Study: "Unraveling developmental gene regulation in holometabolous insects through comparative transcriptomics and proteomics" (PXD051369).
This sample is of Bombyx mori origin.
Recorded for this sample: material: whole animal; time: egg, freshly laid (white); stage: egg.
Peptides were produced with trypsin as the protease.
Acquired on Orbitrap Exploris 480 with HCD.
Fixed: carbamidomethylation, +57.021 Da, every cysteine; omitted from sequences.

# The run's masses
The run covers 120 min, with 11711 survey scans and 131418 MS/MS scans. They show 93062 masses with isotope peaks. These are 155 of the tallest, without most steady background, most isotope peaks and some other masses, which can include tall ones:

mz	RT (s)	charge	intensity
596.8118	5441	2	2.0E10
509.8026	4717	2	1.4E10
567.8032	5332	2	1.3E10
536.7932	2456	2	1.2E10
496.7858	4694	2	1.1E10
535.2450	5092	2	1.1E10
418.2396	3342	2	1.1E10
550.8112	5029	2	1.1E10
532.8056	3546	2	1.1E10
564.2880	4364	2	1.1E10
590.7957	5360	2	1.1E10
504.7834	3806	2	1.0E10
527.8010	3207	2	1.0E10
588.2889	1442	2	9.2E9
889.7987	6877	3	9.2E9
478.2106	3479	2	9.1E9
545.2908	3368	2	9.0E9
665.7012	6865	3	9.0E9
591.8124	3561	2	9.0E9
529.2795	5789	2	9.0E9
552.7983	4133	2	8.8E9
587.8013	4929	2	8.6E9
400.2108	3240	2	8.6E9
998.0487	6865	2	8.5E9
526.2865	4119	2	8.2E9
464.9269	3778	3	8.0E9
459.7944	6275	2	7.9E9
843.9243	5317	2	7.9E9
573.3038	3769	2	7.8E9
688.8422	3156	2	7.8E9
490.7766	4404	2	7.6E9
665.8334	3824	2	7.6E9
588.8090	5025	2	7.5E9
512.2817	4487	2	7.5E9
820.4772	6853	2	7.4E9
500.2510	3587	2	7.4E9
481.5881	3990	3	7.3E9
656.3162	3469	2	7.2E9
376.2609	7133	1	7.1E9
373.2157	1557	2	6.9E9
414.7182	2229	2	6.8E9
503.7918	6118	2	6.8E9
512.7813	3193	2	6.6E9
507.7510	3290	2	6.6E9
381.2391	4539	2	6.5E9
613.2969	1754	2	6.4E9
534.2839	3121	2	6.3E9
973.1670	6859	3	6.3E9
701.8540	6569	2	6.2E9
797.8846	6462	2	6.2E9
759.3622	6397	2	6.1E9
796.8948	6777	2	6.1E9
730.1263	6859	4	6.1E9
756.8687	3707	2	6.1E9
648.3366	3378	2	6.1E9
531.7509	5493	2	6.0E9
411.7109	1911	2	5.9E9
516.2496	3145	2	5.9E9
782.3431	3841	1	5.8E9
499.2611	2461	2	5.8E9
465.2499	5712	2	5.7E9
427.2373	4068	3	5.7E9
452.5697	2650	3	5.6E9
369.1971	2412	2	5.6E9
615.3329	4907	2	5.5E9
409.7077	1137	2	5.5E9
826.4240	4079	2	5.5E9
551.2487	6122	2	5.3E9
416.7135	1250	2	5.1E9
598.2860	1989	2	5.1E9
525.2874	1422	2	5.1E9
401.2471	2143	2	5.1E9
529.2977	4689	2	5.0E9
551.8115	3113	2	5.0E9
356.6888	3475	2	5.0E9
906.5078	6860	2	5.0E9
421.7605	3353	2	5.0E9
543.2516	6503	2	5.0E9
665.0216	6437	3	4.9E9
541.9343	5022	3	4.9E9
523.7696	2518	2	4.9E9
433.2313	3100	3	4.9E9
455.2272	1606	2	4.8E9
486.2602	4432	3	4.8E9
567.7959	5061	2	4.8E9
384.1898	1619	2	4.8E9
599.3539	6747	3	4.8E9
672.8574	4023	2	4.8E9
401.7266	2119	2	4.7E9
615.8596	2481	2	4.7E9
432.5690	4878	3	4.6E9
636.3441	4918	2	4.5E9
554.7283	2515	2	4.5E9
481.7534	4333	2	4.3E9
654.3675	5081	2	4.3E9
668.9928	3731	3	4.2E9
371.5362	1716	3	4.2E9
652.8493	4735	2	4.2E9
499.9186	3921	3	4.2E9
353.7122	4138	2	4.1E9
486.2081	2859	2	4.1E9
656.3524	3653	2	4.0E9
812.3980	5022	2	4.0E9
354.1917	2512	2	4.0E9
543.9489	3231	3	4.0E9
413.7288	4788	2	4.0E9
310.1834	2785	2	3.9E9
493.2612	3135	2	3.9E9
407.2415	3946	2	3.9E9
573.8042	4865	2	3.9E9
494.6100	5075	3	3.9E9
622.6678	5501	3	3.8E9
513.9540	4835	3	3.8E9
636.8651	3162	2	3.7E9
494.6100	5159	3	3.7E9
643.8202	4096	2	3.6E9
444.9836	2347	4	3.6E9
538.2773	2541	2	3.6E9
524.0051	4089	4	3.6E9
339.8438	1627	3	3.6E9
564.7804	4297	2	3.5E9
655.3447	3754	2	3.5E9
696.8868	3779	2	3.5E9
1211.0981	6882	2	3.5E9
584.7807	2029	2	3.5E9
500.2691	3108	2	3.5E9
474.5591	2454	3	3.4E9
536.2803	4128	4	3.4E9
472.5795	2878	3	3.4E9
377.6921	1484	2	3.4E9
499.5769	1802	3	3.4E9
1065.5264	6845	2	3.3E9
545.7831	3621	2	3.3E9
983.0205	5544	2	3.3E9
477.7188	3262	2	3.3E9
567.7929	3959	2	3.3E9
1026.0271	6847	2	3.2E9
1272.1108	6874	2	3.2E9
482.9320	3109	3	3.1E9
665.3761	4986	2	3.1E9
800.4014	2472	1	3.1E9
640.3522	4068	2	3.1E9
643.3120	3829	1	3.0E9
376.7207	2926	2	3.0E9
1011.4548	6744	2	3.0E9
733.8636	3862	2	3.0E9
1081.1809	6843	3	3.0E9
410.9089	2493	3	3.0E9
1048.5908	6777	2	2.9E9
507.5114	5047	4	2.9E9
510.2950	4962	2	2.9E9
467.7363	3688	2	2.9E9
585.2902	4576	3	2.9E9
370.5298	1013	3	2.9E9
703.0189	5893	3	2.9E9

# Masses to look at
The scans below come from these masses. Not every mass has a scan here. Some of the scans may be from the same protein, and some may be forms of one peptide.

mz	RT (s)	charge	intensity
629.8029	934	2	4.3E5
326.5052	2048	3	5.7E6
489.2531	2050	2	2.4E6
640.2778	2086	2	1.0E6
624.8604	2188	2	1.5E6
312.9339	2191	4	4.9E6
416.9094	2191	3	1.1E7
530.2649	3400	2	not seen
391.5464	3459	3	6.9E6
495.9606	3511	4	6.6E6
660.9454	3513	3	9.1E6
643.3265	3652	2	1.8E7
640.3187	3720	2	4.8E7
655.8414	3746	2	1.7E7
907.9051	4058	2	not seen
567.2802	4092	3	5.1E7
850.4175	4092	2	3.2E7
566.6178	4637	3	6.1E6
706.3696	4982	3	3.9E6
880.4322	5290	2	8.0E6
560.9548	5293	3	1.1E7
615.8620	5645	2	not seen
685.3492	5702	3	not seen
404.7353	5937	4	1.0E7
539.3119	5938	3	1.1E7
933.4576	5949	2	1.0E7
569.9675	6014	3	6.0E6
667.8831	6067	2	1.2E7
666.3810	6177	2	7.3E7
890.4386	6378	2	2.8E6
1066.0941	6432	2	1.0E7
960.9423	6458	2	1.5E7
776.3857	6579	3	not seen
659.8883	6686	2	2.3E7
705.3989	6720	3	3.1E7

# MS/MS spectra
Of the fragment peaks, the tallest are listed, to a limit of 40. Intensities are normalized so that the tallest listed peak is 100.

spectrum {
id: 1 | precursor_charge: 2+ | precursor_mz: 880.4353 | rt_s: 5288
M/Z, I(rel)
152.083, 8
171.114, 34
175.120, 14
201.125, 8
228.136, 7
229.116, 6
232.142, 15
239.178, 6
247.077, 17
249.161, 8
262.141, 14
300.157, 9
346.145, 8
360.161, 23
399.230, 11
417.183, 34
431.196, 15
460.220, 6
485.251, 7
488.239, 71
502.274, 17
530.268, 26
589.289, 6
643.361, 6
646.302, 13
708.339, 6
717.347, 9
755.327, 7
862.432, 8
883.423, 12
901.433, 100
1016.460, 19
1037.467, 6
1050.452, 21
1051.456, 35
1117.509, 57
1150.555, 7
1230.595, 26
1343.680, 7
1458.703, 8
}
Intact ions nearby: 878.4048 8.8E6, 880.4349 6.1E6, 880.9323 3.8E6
Potential peptides:
1) AVMDLITDPSAGTPEDK (confidence 90%)
From: Protein sly1 homolog (A0A8R2AJ49)
Fragment assignments:
ion	m/z
b2	171.114
int(MD)	247.077
y2	262.141
int(VMD)	346.145
int(MDL)	360.161
b4	417.183
y4	488.239
a5	502.274
b5	530.268
y5	589.289
y7	717.347
y9-H2O	883.423
y9	901.433
y10	1016.460
y11	1117.509
y12	1230.595
y13	1343.680
y14	1458.703

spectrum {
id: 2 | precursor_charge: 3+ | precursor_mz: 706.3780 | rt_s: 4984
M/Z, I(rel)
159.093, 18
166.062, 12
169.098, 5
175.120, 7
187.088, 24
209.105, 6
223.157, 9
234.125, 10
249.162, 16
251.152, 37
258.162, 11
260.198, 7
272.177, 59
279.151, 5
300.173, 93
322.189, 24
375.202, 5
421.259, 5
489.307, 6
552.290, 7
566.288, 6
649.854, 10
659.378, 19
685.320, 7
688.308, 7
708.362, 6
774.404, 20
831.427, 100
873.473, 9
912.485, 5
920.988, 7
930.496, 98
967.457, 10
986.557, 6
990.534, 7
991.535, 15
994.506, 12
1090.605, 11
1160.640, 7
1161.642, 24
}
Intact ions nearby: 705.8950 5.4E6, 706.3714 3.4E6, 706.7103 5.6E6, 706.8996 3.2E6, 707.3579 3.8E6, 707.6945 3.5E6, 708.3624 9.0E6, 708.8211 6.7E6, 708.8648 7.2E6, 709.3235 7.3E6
Potential peptides:
1) YITARPEYHLGNIEEALK (confidence 90%)
From: protein-serine/threonine phosphatase (101740712, A0A8R2HQF0)
Fragment assignments:
ion	m/z
a2	249.162
y2	260.198
b9²⁺	566.288
b12²⁺	708.362
y8	873.473
y16²⁺	920.988
y9	986.557
b8	994.506

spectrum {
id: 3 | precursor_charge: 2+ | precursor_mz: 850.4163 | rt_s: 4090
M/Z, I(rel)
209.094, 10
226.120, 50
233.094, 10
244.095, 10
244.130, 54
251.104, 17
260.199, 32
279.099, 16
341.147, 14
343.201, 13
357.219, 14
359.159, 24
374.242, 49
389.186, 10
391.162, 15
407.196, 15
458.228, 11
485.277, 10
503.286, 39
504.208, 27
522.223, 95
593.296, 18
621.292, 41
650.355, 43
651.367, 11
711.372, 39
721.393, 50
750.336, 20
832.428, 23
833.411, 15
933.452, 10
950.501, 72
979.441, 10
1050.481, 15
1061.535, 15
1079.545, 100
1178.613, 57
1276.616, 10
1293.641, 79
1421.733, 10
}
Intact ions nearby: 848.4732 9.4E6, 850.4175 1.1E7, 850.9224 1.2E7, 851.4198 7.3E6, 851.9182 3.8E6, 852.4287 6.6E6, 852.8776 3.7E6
Potential peptides:
1) YDKDVETQAFENLK (confidence 99%)
From: Lysosomal thiol reductase IP30 (692888, A0A8R2M6I4)
Fragment assignments:
ion	m/z
int(EN)	244.095
int(DK)	244.130
a2	251.104
y2	260.199
b2	279.099
int(KDV)	343.201
y3-NH3	357.219
int(DKD)	359.159
y3	374.242
b3-H2O	389.186
int(FEN)	391.162
b3	407.196
int(DKDV)	458.228
y4-H2O	485.277
y4	503.286
b4-H2O	504.208
b4	522.223
a5	593.296
b5	621.292
y5	650.355
y12²⁺	711.372
y6	721.393
b6	750.336
y7-NH3	832.428
y8	950.501
b8	979.441
b9	1050.481
y9-H2O	1061.535
y9	1079.545
y10	1178.613
y11-NH3	1276.616
y11	1293.641
y12	1421.733

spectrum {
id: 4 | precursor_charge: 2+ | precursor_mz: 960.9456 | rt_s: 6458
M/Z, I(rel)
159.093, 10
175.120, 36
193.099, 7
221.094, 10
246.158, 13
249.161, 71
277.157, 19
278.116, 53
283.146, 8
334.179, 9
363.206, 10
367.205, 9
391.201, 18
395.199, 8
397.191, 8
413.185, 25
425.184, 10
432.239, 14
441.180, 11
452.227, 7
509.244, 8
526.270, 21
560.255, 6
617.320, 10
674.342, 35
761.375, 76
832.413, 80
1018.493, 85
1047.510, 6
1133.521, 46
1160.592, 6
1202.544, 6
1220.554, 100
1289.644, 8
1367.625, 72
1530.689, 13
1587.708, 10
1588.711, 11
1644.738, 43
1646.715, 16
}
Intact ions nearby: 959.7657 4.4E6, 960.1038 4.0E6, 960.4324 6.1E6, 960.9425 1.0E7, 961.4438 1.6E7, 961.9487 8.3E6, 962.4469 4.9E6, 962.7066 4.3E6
Potential peptides:
1) LYGGYFSDWASGGQWAR (confidence 99%)
From: Constitutive coactivator of PPAR-gamma-like protein 1 (A0A8R2DP16)
Fragment assignments:
ion	m/z
W immonium	159.093
y1	175.120
int(YG-CO)	193.099
int(YG)	221.094
y2	246.158
a2	249.161
b2	277.157
int(YGG)	278.116
b3	334.179
a4	363.206
b4	391.201
int(GGYF)	425.184
y3	432.239
int(YGGY)	441.180
y5	617.320
y6	674.342
y7	761.375
y8	832.413
y9	1018.493
y10	1133.521
y11-H2O	1202.544
y11	1220.554
y12	1367.625
y13	1530.689
y14	1587.708
y14 M+1	1588.711
y15	1644.738

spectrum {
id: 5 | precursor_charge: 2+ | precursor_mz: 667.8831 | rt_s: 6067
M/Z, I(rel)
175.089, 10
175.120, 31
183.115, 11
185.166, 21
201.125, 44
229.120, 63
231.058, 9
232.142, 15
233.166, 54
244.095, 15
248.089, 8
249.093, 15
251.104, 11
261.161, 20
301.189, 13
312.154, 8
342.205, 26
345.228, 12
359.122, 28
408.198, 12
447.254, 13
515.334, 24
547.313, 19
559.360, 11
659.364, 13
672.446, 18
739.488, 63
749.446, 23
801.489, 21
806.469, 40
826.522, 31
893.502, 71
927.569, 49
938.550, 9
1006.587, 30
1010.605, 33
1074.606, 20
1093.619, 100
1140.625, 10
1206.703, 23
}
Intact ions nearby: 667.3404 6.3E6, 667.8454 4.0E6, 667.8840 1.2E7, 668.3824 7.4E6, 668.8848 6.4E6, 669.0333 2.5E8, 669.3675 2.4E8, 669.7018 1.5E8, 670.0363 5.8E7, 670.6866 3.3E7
Potential peptides:
1) FIM(ox)TSPIQILR (confidence 99%)
From: Constitutive coactivator of PPAR-gamma-like protein 1 (A0A8R2DP16)
Fragment assignments:
ion	m/z
y1	175.120
a2	233.166
b2	261.161
b3	408.198
prec-NH3²⁺	659.364
y6	739.488
y7	826.522
y8	927.569
y9-CH4SO	1010.605
y9	1074.606

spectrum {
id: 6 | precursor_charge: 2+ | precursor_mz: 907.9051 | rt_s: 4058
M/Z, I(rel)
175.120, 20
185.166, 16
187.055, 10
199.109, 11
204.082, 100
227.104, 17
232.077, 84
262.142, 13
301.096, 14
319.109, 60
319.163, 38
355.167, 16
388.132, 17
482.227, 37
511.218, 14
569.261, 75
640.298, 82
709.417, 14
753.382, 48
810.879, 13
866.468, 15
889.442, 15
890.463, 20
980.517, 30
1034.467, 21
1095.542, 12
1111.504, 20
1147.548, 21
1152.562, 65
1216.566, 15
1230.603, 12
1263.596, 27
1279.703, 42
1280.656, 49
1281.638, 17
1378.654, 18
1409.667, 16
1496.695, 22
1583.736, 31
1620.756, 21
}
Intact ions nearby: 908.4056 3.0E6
Potential peptides:
1) CASSEQGDNLLASYGDK (confidence 99%)
From: Lysosomal thiol reductase IP30 (692888, A0A8R2M6I4)
Fragment assignments:
ion	m/z
a2	204.082
b2	232.077
y2	262.142
b3-H2O	301.096
b3	319.109
y3	319.163
b4-H2O	388.132
y4	482.227
y5	569.261
y6	640.298
y7	753.382
y8	866.468
y9	980.517
y10	1095.542
y11	1152.562
y12-NH3	1263.596
y13	1409.667
y14	1496.695
y15	1583.736

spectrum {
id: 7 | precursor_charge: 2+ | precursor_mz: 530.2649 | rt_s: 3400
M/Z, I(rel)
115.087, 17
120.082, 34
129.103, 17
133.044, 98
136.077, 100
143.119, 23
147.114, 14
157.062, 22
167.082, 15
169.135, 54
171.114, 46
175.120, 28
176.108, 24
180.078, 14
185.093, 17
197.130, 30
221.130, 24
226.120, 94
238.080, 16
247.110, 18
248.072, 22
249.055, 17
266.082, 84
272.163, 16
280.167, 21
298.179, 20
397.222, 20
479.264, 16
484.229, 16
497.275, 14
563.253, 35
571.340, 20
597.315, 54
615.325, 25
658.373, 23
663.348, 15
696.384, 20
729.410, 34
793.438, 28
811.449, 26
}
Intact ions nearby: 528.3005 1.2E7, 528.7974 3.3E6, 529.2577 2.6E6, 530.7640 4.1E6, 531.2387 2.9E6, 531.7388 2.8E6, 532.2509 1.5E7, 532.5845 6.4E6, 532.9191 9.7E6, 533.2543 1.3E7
Potential peptides:
1) VATPQPSICS (confidence 90%)
From: Lysosomal thiol reductase IP30 (692888, A0A8R2M6I4)
Fragment assignments:
ion	m/z
C(cam) immonium	133.044
a2	143.119
b2	171.114
y2-H2O	248.072
y2	266.082
b3	272.163
int(PSI-H2O)	280.167
int(PSI)	298.179
b5-H2O	479.264
b5	497.275
y5	563.253
b7-H2O	663.348

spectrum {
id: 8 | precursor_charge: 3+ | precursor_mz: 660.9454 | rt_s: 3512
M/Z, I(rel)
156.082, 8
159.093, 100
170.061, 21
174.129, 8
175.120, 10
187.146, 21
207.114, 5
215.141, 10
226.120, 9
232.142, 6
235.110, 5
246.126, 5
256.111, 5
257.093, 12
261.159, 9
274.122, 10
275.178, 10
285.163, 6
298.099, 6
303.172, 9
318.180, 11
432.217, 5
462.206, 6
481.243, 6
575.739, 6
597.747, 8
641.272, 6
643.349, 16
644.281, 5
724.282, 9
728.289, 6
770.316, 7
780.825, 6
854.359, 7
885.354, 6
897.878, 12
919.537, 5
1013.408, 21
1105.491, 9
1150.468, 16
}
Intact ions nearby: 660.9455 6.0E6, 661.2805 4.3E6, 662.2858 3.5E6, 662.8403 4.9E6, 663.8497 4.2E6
Potential peptides:
1) WSFICHHGADECYGNK (confidence 99%)
From: Lysosomal thiol reductase IP30 (692888, A0A8R2M6I4)
Fragment assignments:
ion	m/z
W immonium	159.093
int(SF-CO)	207.114
int(SF)	235.110
a2	246.126
b2-H2O	256.111
y2	261.159
b2	274.122
int(CH)	298.099
y3	318.180
y4	481.243
y10²⁺	575.739
y5	641.272
y12²⁺	724.282
y6	770.316
y13²⁺	780.825
y14²⁺	854.359
y7	885.354
y15²⁺	897.878
y9	1013.408
y10	1150.468

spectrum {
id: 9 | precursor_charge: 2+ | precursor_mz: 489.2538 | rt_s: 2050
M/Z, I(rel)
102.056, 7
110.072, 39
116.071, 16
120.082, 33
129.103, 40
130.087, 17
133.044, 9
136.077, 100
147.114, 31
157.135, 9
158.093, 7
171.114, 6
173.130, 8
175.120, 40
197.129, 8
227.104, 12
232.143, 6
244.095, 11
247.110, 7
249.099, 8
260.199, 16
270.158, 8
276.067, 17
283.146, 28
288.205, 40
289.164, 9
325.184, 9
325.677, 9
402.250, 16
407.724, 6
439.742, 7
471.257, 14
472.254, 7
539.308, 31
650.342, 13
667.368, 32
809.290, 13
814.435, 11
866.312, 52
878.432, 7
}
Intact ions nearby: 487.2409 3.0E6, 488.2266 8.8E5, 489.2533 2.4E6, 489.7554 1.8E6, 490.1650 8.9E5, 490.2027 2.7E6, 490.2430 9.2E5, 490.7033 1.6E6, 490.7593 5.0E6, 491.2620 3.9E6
Potential peptides:
1) YFQHLNR (confidence 90%)
From: SSD domain-containing protein (A0A8R2R8Q2)
Fragment assignments:
ion	m/z
H immonium	110.072
F immonium	120.082
Y immonium	136.077
y1-NH3	158.093
y1	175.120
y4²⁺	270.158
a2	283.146
y2	289.164
y5-NH3²⁺	325.677
y3	402.250
y6²⁺	407.724
y4	539.308
y5-NH3	650.342
y5	667.368
y6	814.435

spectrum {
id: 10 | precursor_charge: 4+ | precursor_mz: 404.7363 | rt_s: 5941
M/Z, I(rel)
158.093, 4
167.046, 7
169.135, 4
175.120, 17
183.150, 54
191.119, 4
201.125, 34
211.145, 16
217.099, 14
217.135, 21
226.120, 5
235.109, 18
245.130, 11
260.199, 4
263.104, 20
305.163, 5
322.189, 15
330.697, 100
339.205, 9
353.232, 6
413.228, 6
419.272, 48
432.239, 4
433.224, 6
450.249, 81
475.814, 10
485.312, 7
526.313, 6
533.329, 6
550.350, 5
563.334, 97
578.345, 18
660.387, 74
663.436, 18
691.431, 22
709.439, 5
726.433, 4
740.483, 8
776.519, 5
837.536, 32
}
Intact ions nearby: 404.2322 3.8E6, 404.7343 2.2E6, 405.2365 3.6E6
Potential peptides:
1) GLMHPQLLSILTHR (confidence 90%)
From: Constitutive coactivator of PPAR-gamma-like protein 1 (A0A8R2DP16)
Fragment assignments:
ion	m/z
y1-NH3	158.093
y1	175.120
y3	413.228
y4	526.313
y6	726.433

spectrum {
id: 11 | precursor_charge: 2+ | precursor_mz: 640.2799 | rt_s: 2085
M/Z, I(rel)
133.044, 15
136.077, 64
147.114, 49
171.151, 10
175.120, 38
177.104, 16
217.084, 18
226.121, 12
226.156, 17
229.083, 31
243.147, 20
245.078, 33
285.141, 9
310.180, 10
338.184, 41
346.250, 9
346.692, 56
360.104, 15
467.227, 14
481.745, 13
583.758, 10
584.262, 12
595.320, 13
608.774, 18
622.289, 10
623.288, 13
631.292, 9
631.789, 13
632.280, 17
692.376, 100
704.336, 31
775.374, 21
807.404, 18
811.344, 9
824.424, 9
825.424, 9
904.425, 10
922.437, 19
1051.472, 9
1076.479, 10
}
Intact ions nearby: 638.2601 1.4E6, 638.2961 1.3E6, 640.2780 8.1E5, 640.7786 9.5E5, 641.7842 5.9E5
Potential peptides:
1) (ac)-ADEDDPKEYR (confidence 99%)
From: General transcription factor IIH subunit (A0A8R1WKF4)
Fragment assignments:
ion	m/z
Y immonium	136.077
y1	175.120
int(DE-CO)	217.084
int(PK)	226.156
b2	229.083
int(DE)	245.078
y2	338.184
y5²⁺	346.692
int(DED)	360.104
y3	467.227
y9²⁺	583.758
y9²⁺ M+1	584.262
y4	595.320
y5	692.376
y6	807.404
y7-H2O	904.425
y7	922.437
y8	1051.472

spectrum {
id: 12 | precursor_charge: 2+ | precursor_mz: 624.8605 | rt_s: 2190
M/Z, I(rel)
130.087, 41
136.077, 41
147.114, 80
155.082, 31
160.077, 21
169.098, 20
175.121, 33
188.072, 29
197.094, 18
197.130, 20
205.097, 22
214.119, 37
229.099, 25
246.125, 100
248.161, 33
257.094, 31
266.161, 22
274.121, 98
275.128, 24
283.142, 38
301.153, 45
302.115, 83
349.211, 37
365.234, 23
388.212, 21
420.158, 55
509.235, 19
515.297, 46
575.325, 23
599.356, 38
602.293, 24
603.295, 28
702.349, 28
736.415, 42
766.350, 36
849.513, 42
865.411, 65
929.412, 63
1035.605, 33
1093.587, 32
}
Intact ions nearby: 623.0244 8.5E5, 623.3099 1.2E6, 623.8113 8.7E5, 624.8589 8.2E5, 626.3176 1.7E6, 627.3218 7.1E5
Potential peptides:
1) VNSVLHHITTK (confidence 99%)
From: Constitutive coactivator of PPAR-gamma-like protein 1 (A0A8R2DP16)
Fragment assignments:
ion	m/z
y1-NH3	130.087
y1	147.114
b2-NH3	197.094
b2	214.119
y2	248.161
b3-H2O	283.142
b3	301.153
y3	349.211
int(LHH)	388.212
y10²⁺	575.325
y5	599.356
y6	736.415
y7	849.513
y9	1035.605

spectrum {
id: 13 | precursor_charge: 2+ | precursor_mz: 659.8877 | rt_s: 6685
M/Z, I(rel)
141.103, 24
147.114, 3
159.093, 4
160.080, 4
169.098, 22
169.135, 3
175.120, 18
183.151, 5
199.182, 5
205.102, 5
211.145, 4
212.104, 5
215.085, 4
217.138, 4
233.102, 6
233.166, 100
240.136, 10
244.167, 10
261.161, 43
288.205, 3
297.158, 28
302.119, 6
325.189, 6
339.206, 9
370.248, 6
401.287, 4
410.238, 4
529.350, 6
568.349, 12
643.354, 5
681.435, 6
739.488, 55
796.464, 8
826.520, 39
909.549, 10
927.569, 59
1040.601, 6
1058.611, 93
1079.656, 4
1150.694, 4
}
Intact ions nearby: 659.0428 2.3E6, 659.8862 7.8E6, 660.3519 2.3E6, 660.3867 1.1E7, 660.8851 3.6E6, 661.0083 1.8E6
Relative to scan 5, this peptide measures about 15.99 Da lighter. Recurring here: scan 5's b2, y1, y6, y7 and y8. Shifted by that mass: that scan's y9 to 1058.611.
Potential peptides:
1) FIMTSPIQILR (confidence 99%)
From: Constitutive coactivator of PPAR-gamma-like protein 1 (A0A8R2DP16)
Fragment assignments:
ion	m/z
y1	175.120
int(PI-CO)	183.151
int(PI)	211.145
a2	233.166
b2	261.161
y2	288.205
int(PIQ)	339.206
y6²⁺	370.248
y3	401.287
y4	529.350
y6	739.488
y7	826.520
y8	927.569
y9-H2O	1040.601
y9	1058.611

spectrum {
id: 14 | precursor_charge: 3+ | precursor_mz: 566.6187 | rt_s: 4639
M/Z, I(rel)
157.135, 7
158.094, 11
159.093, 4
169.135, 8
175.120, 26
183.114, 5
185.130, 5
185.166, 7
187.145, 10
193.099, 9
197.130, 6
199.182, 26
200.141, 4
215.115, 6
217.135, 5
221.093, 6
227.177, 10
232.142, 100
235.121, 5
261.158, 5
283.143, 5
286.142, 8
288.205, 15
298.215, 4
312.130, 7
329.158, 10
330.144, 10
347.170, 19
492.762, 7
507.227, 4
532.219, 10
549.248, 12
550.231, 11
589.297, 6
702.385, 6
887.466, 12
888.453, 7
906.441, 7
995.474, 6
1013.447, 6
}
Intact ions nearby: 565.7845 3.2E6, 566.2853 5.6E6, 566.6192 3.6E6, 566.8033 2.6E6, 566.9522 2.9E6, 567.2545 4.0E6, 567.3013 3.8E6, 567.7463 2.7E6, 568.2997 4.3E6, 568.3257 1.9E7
Potential peptides: not identified

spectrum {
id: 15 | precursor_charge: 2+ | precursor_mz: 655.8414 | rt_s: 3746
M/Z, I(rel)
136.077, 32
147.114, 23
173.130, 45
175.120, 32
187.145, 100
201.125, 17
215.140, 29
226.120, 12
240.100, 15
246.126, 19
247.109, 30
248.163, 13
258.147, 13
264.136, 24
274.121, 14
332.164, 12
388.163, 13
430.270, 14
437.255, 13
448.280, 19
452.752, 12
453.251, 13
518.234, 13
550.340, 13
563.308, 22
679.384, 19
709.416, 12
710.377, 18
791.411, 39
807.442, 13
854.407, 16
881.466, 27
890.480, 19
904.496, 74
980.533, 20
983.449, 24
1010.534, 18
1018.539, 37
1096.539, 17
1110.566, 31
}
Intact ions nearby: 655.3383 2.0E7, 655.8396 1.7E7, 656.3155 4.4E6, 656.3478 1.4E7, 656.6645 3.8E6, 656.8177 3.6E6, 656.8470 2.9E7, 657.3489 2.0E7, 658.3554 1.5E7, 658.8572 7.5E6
Potential peptides:
1) QYNPQEIYVR with an M+1 precursor (confidence 85%)
Fragment assignments:
ion	m/z
Y immonium	136.077
y1	175.120
a2	264.136
b2-H2O	274.121
b3-H2O	388.163
y3	437.255
y7²⁺	452.752
y7²⁺ M+1	453.251
y4	550.340
y5	679.384
y6	807.442
y7	904.496
y8	1018.539

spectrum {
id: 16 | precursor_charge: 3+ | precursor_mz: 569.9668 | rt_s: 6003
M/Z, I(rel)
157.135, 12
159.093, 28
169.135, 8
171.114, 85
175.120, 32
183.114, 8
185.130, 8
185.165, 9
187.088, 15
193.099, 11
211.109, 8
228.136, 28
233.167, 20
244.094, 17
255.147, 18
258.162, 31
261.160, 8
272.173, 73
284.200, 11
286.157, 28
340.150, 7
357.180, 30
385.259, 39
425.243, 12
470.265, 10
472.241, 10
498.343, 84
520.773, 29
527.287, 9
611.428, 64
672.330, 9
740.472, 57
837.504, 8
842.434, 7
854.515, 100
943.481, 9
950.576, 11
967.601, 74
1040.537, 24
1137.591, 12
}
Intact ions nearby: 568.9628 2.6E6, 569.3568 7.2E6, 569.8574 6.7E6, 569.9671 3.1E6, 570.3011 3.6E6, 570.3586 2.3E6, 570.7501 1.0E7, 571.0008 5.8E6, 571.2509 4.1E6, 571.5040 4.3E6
Potential peptides:
1) VWWVPPTGLHSCLR (confidence 99%)
From: Constitutive coactivator of PPAR-gamma-like protein 1 (A0A8R2DP16)
Fragment assignments:
ion	m/z
W immonium	159.093
y1	175.120
a2	258.162
b2	286.157
b3	472.241
y9²⁺	520.773
y5	672.330
y7	842.434
y8	943.481
y9	1040.537
y10	1137.591
Probable co-eluting peptide: AVLNEILIPR, charge 2, m/z 569.36; its peaks: b2 171.114, y2 272.173, b3 284.200, y3 385.259, y4 498.343, b5 527.287, y5 611.428, y6 740.472, y7 854.515, y8 967.601

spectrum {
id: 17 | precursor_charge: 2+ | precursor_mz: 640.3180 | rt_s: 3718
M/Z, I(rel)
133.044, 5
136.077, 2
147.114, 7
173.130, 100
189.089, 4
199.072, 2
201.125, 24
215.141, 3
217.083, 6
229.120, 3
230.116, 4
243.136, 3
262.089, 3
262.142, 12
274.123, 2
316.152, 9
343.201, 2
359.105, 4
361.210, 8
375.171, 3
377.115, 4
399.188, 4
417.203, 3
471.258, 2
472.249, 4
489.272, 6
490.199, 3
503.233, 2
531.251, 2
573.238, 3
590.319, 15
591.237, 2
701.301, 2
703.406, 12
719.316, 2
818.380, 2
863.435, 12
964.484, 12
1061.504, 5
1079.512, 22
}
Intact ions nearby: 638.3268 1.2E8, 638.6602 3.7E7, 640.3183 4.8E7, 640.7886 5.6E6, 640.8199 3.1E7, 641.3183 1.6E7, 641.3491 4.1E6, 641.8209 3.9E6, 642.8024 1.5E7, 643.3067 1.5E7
Potential peptides:
1) SLDTCLTQVDK (confidence 99%)
From: Lysosomal thiol reductase IP30 (692888, A0A8R2M6I4)
Fragment assignments:
ion	m/z
C(cam) immonium	133.044
y1	147.114
a2	173.130
int(DT-CO)	189.089
int(DT-H2O)	199.072
b2	201.125
int(LT)	215.141
int(DT)	217.083
int(LD)	229.120
int(TQ)	230.116
int(TC)	262.089
y2	262.142
int(CL)	274.123
b3	316.152
y3-H2O	343.201
int(DTC-H2O)	359.105
y3	361.210
int(TCL)	375.171
int(DTC)	377.115
b4-H2O	399.188
b4	417.203
y4-H2O	471.258
y4	489.272
int(LDTC)	490.199
int(CLTQ)	503.233
y9-H2O²⁺	531.251
y5	590.319
y6	703.406
y7	863.435
y8	964.484
y9-H2O	1061.504
y9	1079.512

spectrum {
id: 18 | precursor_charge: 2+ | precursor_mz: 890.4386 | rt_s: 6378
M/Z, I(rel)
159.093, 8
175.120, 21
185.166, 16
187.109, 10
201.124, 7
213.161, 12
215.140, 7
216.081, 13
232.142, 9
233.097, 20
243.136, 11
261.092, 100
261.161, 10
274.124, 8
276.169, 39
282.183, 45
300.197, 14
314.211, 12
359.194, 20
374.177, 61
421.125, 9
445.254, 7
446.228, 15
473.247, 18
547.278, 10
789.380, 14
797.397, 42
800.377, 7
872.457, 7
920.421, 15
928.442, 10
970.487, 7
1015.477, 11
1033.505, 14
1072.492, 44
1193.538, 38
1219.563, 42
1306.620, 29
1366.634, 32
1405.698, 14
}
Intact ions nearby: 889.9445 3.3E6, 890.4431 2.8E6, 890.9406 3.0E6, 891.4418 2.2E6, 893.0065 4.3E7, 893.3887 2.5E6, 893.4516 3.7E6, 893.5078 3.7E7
Potential peptides:
1) MEIVICLMNQTSPDK with an M+1 precursor (confidence 99%)
From: Lysosomal thiol reductase IP30 (692888, A0A8R2M6I4)
Fragment assignments:
ion	m/z
int(IV-CO)	185.166
int(IV)	213.161
int(EI-CO)	215.140
a2	233.097
int(EI)	243.136
b2	261.092
int(IC)	274.124
y3	359.194
b3	374.177
a4	445.254
y4	446.228
b4	473.247
y5	547.278
y7	789.380
y8	920.421
y9	1033.505
y10	1193.538
y11	1306.620
y12	1405.698

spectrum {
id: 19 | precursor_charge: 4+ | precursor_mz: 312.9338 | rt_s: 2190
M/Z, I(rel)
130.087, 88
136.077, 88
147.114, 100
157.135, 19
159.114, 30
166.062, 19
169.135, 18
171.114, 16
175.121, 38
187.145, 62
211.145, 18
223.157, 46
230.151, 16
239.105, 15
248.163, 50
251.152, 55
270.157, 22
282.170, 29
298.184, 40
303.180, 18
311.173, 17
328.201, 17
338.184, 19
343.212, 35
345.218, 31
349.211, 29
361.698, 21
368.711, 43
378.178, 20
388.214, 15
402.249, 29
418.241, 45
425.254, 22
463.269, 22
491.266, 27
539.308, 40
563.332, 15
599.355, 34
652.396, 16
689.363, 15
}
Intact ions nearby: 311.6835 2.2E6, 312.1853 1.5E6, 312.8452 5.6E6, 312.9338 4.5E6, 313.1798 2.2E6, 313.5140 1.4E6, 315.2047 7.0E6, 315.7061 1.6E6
The same neutral mass as scan 12, in a different charge state and at about the same time. The peaks in common include scan 12's y1, y2, y3 and y5.
Potential peptides:
1) VNSVLHHITTK (confidence 99%)
From: Constitutive coactivator of PPAR-gamma-like protein 1 (A0A8R2DP16)
Fragment assignments:
ion	m/z
y1-NH3	130.087
y1	147.114
y2-H2O	230.151
y2	248.163
y3	349.211
y6²⁺	368.711
int(LHH)	388.214
y7²⁺	425.254
y5	599.355

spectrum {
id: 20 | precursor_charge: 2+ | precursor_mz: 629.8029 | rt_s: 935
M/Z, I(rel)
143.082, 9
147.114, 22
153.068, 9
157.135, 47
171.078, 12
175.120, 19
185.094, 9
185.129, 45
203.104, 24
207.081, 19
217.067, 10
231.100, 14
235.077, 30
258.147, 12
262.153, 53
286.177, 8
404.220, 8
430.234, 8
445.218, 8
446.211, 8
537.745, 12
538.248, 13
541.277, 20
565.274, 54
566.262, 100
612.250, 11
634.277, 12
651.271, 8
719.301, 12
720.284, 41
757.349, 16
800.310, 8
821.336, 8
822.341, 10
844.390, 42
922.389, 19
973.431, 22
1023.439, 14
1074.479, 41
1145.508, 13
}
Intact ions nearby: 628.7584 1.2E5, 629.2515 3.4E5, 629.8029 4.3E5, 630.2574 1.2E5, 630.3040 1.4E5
Potential peptides:
1) LATESSEHEQK (confidence 99%)
From: Constitutive coactivator of PPAR-gamma-like protein 1 (A0A8R2DP16)
Fragment assignments:
ion	m/z
y1	147.114
a2	157.135
b2	185.129
y2-NH3	258.147
b3	286.177
y3	404.220
y9²⁺	537.745
y9²⁺ M+1	538.248
y4	541.277
y6	757.349
y7	844.390
y8	973.431
y9	1074.479
y10	1145.508

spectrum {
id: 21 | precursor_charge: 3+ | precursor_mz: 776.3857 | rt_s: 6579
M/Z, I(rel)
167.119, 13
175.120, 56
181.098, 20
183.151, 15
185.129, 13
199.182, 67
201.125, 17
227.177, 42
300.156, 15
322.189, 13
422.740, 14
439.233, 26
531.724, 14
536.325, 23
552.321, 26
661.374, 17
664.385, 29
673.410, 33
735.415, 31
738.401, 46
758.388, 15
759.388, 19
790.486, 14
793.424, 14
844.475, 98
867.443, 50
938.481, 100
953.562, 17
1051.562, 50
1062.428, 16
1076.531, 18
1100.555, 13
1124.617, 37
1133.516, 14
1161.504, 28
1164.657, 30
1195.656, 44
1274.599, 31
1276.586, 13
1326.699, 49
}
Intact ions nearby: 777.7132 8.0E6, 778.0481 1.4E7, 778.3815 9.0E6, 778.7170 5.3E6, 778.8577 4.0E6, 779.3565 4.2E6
Potential peptides:
1) SSGSNDRPCTVLIAEWIYTR with an M+2 precursor (confidence 90%)
From: Constitutive coactivator of PPAR-gamma-like protein 1 (A0A8R2DP16)
Fragment assignments:
ion	m/z
y1	175.120
y3	439.233
b10²⁺	531.724
y4	552.321
y5	738.401
y6	867.443
y7	938.481
y8	1051.562
b10	1062.428
a11	1133.516
b11	1161.504
y9	1164.657
b12	1274.599

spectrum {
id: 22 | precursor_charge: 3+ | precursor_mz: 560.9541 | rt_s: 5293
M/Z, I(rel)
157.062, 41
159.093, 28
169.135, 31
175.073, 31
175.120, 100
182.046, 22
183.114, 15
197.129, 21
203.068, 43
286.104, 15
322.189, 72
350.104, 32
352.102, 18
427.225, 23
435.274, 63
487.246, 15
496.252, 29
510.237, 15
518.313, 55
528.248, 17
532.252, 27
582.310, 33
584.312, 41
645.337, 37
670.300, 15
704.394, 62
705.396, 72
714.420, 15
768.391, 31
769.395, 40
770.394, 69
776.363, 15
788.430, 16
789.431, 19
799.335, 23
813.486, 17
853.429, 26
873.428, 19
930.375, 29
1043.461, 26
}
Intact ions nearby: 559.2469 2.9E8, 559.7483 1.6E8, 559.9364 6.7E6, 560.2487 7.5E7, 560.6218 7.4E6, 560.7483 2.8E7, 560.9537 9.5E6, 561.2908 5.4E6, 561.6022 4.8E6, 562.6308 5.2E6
Potential peptides:
1) QVTLPVLMEDENHR (confidence 90%)
From: Constitutive coactivator of PPAR-gamma-like protein 1 (A0A8R2DP16)
Fragment assignments:
ion	m/z
y1	175.120
y6	799.335
y7	930.375
y8	1043.461

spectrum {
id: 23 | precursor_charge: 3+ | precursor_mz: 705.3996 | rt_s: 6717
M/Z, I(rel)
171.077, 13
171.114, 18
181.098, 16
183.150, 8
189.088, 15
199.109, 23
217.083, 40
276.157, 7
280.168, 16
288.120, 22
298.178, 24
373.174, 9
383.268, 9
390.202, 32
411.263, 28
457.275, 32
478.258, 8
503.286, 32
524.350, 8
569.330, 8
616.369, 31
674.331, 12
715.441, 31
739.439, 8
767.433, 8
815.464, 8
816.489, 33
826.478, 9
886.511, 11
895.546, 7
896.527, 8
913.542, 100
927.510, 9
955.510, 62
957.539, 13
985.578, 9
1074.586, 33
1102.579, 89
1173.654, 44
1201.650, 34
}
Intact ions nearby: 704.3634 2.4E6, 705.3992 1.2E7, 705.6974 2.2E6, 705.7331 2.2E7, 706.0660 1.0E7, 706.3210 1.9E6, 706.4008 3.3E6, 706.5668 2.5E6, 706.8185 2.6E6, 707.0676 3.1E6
Potential peptides:
1) TDAVMRPLAFVPTVIINEK (confidence 99%)
From: Lysosomal thiol reductase IP30 (692888, A0A8R2M6I4)
Fragment assignments:
ion	m/z
int(AV)	171.114
int(PT-H2O)	181.098
a2	189.088
int(PT)	199.109
b2	217.083
y2	276.157
int(VPT-H2O)	280.168
b3	288.120
int(VPT)	298.178
y3-NH3	373.174
y3	390.202
int(PTVI)	411.263
y8²⁺	457.275
b9²⁺	478.258
y4	503.286
int(PTVII)	524.350
y5	616.369
b6	674.331
y6	715.441
y7	816.489
y8	913.542
a9	927.510
b9	955.510
a10	1074.586
b10	1102.579
a11	1173.654
b11	1201.650

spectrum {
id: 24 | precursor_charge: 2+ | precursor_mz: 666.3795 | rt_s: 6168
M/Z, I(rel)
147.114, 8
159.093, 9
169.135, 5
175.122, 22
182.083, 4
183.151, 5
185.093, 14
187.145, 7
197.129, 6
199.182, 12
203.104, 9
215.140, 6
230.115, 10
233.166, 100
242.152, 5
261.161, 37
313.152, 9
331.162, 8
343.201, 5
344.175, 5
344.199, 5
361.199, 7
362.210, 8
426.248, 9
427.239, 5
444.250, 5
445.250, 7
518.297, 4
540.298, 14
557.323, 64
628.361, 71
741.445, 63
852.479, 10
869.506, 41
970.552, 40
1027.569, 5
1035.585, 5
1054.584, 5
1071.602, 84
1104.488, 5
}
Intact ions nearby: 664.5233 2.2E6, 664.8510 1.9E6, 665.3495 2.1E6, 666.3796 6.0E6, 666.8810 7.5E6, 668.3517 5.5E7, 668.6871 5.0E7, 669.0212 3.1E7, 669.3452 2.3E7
Potential peptides:
1) FITTQLAPVWR (confidence 99%)
From: Lysosomal thiol reductase IP30 (692888, A0A8R2M6I4)
Fragment assignments:
ion	m/z
W immonium	159.093
int(PV-CO)	169.135
y1	175.122
int(TT-H2O)	185.093
int(IT-CO)	187.145
int(PV)	197.129
int(TT)	203.104
int(IT)	215.140
int(TQ)	230.115
a2	233.166
int(QL)	242.152
b2	261.161
int(TTQ-H2O)	313.152
int(TTQ)	331.162
int(TQL)	343.201
y2-NH3	344.175
b3-H2O	344.199
y2	361.199
b3	362.210
int(ITTQ)	444.250
b4-H2O	445.250
y4-NH3	540.298
y4	557.323
y5	628.361
y6	741.445
y7-NH3	852.479
y7	869.506
y8	970.552
y9-NH3	1054.584
y9	1071.602

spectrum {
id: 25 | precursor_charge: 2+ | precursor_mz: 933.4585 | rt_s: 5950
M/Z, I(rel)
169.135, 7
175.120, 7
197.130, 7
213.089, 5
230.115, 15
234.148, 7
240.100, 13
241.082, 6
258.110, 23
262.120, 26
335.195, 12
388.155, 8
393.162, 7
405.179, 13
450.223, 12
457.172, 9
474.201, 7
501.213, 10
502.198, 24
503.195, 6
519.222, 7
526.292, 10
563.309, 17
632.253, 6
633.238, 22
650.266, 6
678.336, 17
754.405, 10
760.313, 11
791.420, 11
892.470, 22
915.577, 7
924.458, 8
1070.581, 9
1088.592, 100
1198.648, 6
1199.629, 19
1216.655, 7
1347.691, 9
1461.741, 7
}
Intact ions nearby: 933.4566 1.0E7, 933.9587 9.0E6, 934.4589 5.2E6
Potential peptides:
1) QEFNMQPVTLDLDTSK (confidence 99%)
From: Constitutive coactivator of PPAR-gamma-like protein 1 (A0A8R2DP16)
Fragment assignments:
ion	m/z
int(PV-CO)	169.135
int(PV)	197.130
a2	230.115
y2	234.148
b2-H2O	240.100
b2-NH3	241.082
b2	258.110
int(FN)	262.120
y3	335.195
b3-NH3	388.155
int(FNM)	393.162
b3	405.179
y4	450.223
b4-H2O	501.213
b4-NH3	502.198
b4	519.222
int(PVTLD)	526.292
y5	563.309
b5-H2O	632.253
b5-NH3	633.238
b5	650.266
y6	678.336
b6-H2O	760.313
y7	791.420
y8	892.470
prec-H2O²⁺	924.458
y10-H2O	1070.581
y10	1088.592
y11-H2O	1198.648
y11-NH3	1199.629
y11	1216.655
y12	1347.691
y13	1461.741

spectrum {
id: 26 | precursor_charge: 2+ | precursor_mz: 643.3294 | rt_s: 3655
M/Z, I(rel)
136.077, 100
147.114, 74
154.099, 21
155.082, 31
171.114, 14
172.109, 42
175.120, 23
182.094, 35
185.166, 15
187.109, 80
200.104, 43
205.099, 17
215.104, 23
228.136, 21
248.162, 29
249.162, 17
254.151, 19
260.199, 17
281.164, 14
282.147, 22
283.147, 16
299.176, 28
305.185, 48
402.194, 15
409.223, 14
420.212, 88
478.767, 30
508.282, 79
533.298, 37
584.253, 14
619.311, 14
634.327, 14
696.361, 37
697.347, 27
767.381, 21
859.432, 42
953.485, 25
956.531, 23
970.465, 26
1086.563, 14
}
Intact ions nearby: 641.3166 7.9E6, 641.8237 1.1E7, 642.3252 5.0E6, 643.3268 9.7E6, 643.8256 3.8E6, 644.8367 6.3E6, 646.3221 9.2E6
Potential peptides:
1) QAVQYYLN(deam)GTK (confidence 99%)
From: Constitutive coactivator of PPAR-gamma-like protein 1 (A0A8R2DP16)
Fragment assignments:
ion	m/z
Y immonium	136.077
y1	147.114
int(AV)	171.114
a2	172.109
b2-H2O	182.094
b2	200.104
int(VQ)	228.136
y2	248.162
b3-H2O	281.164
b3-NH3	282.147
b3	299.176
y3	305.185
b4-H2O	409.223
y4	420.212
y5	533.298
prec-H2O²⁺	634.327
y6	696.361
y7	859.432
y8-NH3	970.465
y9	1086.563

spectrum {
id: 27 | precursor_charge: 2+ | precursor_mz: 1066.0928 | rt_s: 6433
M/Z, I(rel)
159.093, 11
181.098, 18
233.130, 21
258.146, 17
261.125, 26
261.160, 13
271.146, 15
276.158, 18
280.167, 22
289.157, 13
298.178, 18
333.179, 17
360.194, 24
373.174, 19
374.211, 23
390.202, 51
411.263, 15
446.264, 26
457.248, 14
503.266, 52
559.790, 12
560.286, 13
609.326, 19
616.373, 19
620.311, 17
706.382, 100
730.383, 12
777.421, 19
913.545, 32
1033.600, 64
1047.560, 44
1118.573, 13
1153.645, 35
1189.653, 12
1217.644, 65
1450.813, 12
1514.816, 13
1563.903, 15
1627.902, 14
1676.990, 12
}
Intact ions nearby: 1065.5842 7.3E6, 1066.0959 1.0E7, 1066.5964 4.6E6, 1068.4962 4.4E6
Potential peptides:
1) TDAVM(ox)RPLAFVPTVIINEK with an M+1 precursor (confidence 85%)
From: Lysosomal thiol reductase IP30 (692888, A0A8R2M6I4)
Fragment assignments:
ion	m/z
y2-H2O	258.146
y2	276.158
int(VPT-H2O)	280.167
int(VPT)	298.178
y3-NH3	373.174
y3	390.202
int(PTVI)	411.263
b10²⁺	559.790
b11²⁺	609.326
y5	616.373
y8	913.545
prec-CH4SO²⁺	1033.600
b10	1118.573
b11-CH4SO	1153.645
a11	1189.653
b11	1217.644
b14-CH4SO	1450.813
b14	1514.816
b15-CH4SO	1563.903
b15	1627.902
b16-CH4SO	1676.990

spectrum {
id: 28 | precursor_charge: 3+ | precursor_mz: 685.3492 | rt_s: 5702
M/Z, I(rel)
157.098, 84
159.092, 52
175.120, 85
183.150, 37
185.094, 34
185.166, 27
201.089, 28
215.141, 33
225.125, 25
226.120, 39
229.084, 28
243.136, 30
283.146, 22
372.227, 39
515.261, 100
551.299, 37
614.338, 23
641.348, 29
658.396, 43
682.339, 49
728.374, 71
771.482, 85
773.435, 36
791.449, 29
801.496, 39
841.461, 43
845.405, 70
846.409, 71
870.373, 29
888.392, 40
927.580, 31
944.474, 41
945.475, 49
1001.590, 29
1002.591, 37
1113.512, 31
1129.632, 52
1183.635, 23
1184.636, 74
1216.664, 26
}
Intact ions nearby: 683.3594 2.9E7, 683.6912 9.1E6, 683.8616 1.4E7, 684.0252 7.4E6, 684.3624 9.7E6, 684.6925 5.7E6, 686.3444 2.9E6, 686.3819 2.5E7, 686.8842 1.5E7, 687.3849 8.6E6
Potential peptides:
1) EYMVHDLPQVLNVPQDR with an M+1 precursor (confidence 90%)
From: Constitutive coactivator of PPAR-gamma-like protein 1 (A0A8R2DP16)
Fragment assignments:
ion	m/z
y1	175.120
y4	515.261
y6	728.374
y7	841.461
b7	888.392
b9	1113.512

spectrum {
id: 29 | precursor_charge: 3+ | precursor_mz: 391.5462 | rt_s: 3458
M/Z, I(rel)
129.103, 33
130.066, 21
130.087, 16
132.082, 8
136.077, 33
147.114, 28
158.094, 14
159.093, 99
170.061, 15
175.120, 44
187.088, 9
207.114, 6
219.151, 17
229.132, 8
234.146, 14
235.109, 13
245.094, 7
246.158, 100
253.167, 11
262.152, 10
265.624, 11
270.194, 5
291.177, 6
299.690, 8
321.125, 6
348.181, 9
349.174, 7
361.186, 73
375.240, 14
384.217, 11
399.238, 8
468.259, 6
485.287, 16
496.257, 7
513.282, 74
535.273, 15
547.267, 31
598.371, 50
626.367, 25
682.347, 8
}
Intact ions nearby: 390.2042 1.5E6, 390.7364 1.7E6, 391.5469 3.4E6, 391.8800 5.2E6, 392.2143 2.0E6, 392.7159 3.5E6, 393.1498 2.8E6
Potential peptides:
1) LRENLWDAR (confidence 99%)
From: Protein sly1 homolog (A0A8R2AJ49)
Fragment assignments:
ion	m/z
y1-NH3	158.094
W immonium	159.093
y1	175.120
y2-NH3	229.132
y2	246.158
b2-NH3	253.167
y4-NH3²⁺	265.624
b2	270.194
y3	361.186
b3	399.238
a4	485.287
b4-NH3	496.257
b4	513.282
y4	547.267
a5	598.371
b5	626.367

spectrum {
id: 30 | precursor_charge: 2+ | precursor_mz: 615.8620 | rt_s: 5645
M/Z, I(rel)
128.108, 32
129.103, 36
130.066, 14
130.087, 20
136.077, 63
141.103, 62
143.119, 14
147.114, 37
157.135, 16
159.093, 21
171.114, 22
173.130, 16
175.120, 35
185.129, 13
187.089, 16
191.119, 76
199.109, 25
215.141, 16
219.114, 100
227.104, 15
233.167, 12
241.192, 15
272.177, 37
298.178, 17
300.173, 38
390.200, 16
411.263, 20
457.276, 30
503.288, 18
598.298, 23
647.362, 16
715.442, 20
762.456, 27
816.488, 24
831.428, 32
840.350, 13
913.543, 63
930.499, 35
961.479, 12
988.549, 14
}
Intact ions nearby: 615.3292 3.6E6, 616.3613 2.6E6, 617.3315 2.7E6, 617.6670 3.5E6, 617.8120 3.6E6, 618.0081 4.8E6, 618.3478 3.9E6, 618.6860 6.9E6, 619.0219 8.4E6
Relative to scan 23, this peptide measures about 883.47 Da lighter. The peaks in common include scan 23's y3, y4, y6, y7, y8 and y8²⁺. Moved by the same mass: that scan's b10 to 219.114 (b2 here).
Potential peptides:
1) AFVPTVIINEK (confidence 99%)
From: Lysosomal thiol reductase IP30 (692888, A0A8R2M6I4)
Fragment assignments:
ion	m/z
y1-H2O	129.103
y1-NH3	130.087
y1	147.114
a2	191.119
b2	219.114
int(VPT)	298.178
b3-H2O	300.173
y3	390.200
int(PTVI)	411.263
y8²⁺	457.276
y4	503.288
y6	715.442
y7	816.488
y8	913.543

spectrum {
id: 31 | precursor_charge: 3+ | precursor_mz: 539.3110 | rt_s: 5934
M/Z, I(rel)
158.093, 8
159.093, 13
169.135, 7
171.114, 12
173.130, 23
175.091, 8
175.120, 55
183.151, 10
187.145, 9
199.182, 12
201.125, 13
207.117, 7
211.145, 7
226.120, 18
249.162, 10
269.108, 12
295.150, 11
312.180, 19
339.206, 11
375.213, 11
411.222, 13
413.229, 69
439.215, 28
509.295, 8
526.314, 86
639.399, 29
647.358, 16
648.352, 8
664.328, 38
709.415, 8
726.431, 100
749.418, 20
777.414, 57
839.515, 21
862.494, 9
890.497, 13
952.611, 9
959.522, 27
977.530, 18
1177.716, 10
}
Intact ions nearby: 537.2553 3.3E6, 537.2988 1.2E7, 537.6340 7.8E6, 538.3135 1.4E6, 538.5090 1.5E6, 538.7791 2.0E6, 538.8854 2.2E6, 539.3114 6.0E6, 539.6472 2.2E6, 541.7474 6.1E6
Same neutral mass as scan 10, in a different charge state and at about the same time. The peaks in common include scan 10's y1, y3, y4 and y6.
Potential peptides:
1) GLMHPQLLSILTHR (confidence 99%)
From: Constitutive coactivator of PPAR-gamma-like protein 1 (A0A8R2DP16)
Fragment assignments:
ion	m/z
y1-NH3	158.093
b2	171.114
int(LS-CO)	173.130
y1	175.120
int(LS)	201.125
y3²⁺	207.117
int(PQ)	226.120
int(MH)	269.108
y2-NH3	295.150
y2	312.180
int(PQL)	339.206
a4	411.222
y3	413.229
b4	439.215
y4	526.314
y5	639.399
b6	664.328
y6	726.431
a7	749.418
b7	777.414
y7	839.515
b8	890.497
b9-H2O	959.522
b9	977.530
y10	1177.716

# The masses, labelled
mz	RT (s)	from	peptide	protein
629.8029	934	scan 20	LATESSEHEQK	Constitutive coactivator of PPAR-gamma-like protein 1 (A0A8R2DP16)
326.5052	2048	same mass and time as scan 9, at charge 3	YFQHLNR	SSD domain-containing protein (A0A8R2R8Q2)
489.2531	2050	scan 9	YFQHLNR	SSD domain-containing protein (A0A8R2R8Q2)
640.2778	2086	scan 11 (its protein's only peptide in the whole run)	(ac)-ADEDDPKEYR	General transcription factor IIH subunit (A0A8R1WKF4) (rests on one peptide)
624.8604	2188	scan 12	VNSVLHHITTK	Constitutive coactivator of PPAR-gamma-like protein 1 (A0A8R2DP16)
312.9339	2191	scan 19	VNSVLHHITTK	Constitutive coactivator of PPAR-gamma-like protein 1 (A0A8R2DP16)
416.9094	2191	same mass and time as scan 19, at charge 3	VNSVLHHITTK	Constitutive coactivator of PPAR-gamma-like protein 1 (A0A8R2DP16)
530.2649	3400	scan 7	VATPQPSICS	Lysosomal thiol reductase IP30 (A0A8R2M6I4)
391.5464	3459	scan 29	LRENLWDAR	Protein sly1 homolog (A0A8R2AJ49)
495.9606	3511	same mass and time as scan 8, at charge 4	WSFICHHGADECYGNK	Lysosomal thiol reductase IP30 (A0A8R2M6I4)
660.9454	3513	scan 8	WSFICHHGADECYGNK	Lysosomal thiol reductase IP30 (A0A8R2M6I4)
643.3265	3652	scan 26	QAVQYYLN(deam)GTK	Constitutive coactivator of PPAR-gamma-like protein 1 (A0A8R2DP16)
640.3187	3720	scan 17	SLDTCLTQVDK	Lysosomal thiol reductase IP30 (A0A8R2M6I4)
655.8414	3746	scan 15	QYNPQEIYVR with an M+1 precursor	-
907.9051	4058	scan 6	CASSEQGDNLLASYGDK	Lysosomal thiol reductase IP30 (A0A8R2M6I4)
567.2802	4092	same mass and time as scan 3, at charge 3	YDKDVETQAFENLK	Lysosomal thiol reductase IP30 (A0A8R2M6I4)
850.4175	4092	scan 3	YDKDVETQAFENLK	Lysosomal thiol reductase IP30 (A0A8R2M6I4)
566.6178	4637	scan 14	unknown	-
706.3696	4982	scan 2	YITARPEYHLGNIEEALK	protein-serine/threonine phosphatase (A0A8R2HQF0)
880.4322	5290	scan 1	AVMDLITDPSAGTPEDK	Protein sly1 homolog (A0A8R2AJ49)
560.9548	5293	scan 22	QVTLPVLMEDENHR	Constitutive coactivator of PPAR-gamma-like protein 1 (A0A8R2DP16)
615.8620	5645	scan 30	AFVPTVIINEK	Lysosomal thiol reductase IP30 (A0A8R2M6I4)
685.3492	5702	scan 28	EYMVHDLPQVLNVPQDR with an M+1 precursor	Constitutive coactivator of PPAR-gamma-like protein 1 (A0A8R2DP16)
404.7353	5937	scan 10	GLMHPQLLSILTHR	Constitutive coactivator of PPAR-gamma-like protein 1 (A0A8R2DP16)
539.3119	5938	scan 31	GLMHPQLLSILTHR	Constitutive coactivator of PPAR-gamma-like protein 1 (A0A8R2DP16)
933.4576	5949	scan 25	QEFNMQPVTLDLDTSK	Constitutive coactivator of PPAR-gamma-like protein 1 (A0A8R2DP16)
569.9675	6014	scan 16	VWWVPPTGLHSCLR	Constitutive coactivator of PPAR-gamma-like protein 1 (A0A8R2DP16)
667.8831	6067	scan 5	FIM(ox)TSPIQILR	Constitutive coactivator of PPAR-gamma-like protein 1 (A0A8R2DP16)
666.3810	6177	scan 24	FITTQLAPVWR	Lysosomal thiol reductase IP30 (A0A8R2M6I4)
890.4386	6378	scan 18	MEIVICLMNQTSPDK with an M+1 precursor	Lysosomal thiol reductase IP30 (A0A8R2M6I4)
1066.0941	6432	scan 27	TDAVM(ox)RPLAFVPTVIINEK with an M+1 precursor	Lysosomal thiol reductase IP30 (A0A8R2M6I4)
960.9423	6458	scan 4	LYGGYFSDWASGGQWAR	Constitutive coactivator of PPAR-gamma-like protein 1 (A0A8R2DP16)
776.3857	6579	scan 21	SSGSNDRPCTVLIAEWIYTR with an M+2 precursor	Constitutive coactivator of PPAR-gamma-like protein 1 (A0A8R2DP16)
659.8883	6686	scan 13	FIMTSPIQILR	Constitutive coactivator of PPAR-gamma-like protein 1 (A0A8R2DP16)
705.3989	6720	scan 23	TDAVMRPLAFVPTVIINEK	Lysosomal thiol reductase IP30 (A0A8R2M6I4)

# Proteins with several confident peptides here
- Scans 1 and 29: 2 peptides of Protein sly1 homolog (A0A8R2AJ49). These scans cover residues 218-226 and 423-439 of its 630 residues.
- Scans 3, 6, 7, 8, 17, 18, 23, 24, 27 and 30: 9 peptides of Lysosomal thiol reductase IP30 (692888, A0A8R2M6I4). These scans cover residues 59-69, 94-109, 126-151, 161-210 and 216-225 of its 225 residues.
- Scans 4, 5, 10, 12, 13, 16, 19, 20, 21, 22, 25, 26, 28 and 31: 11 peptides of Constitutive coactivator of PPAR-gamma-like protein 1 (A0A8R2DP16). These scans cover residues 43-59, 107-117, 124-137, 203-219, 294-304, 327-353, 450-477, 515-534 and 605-615 of its 941 residues.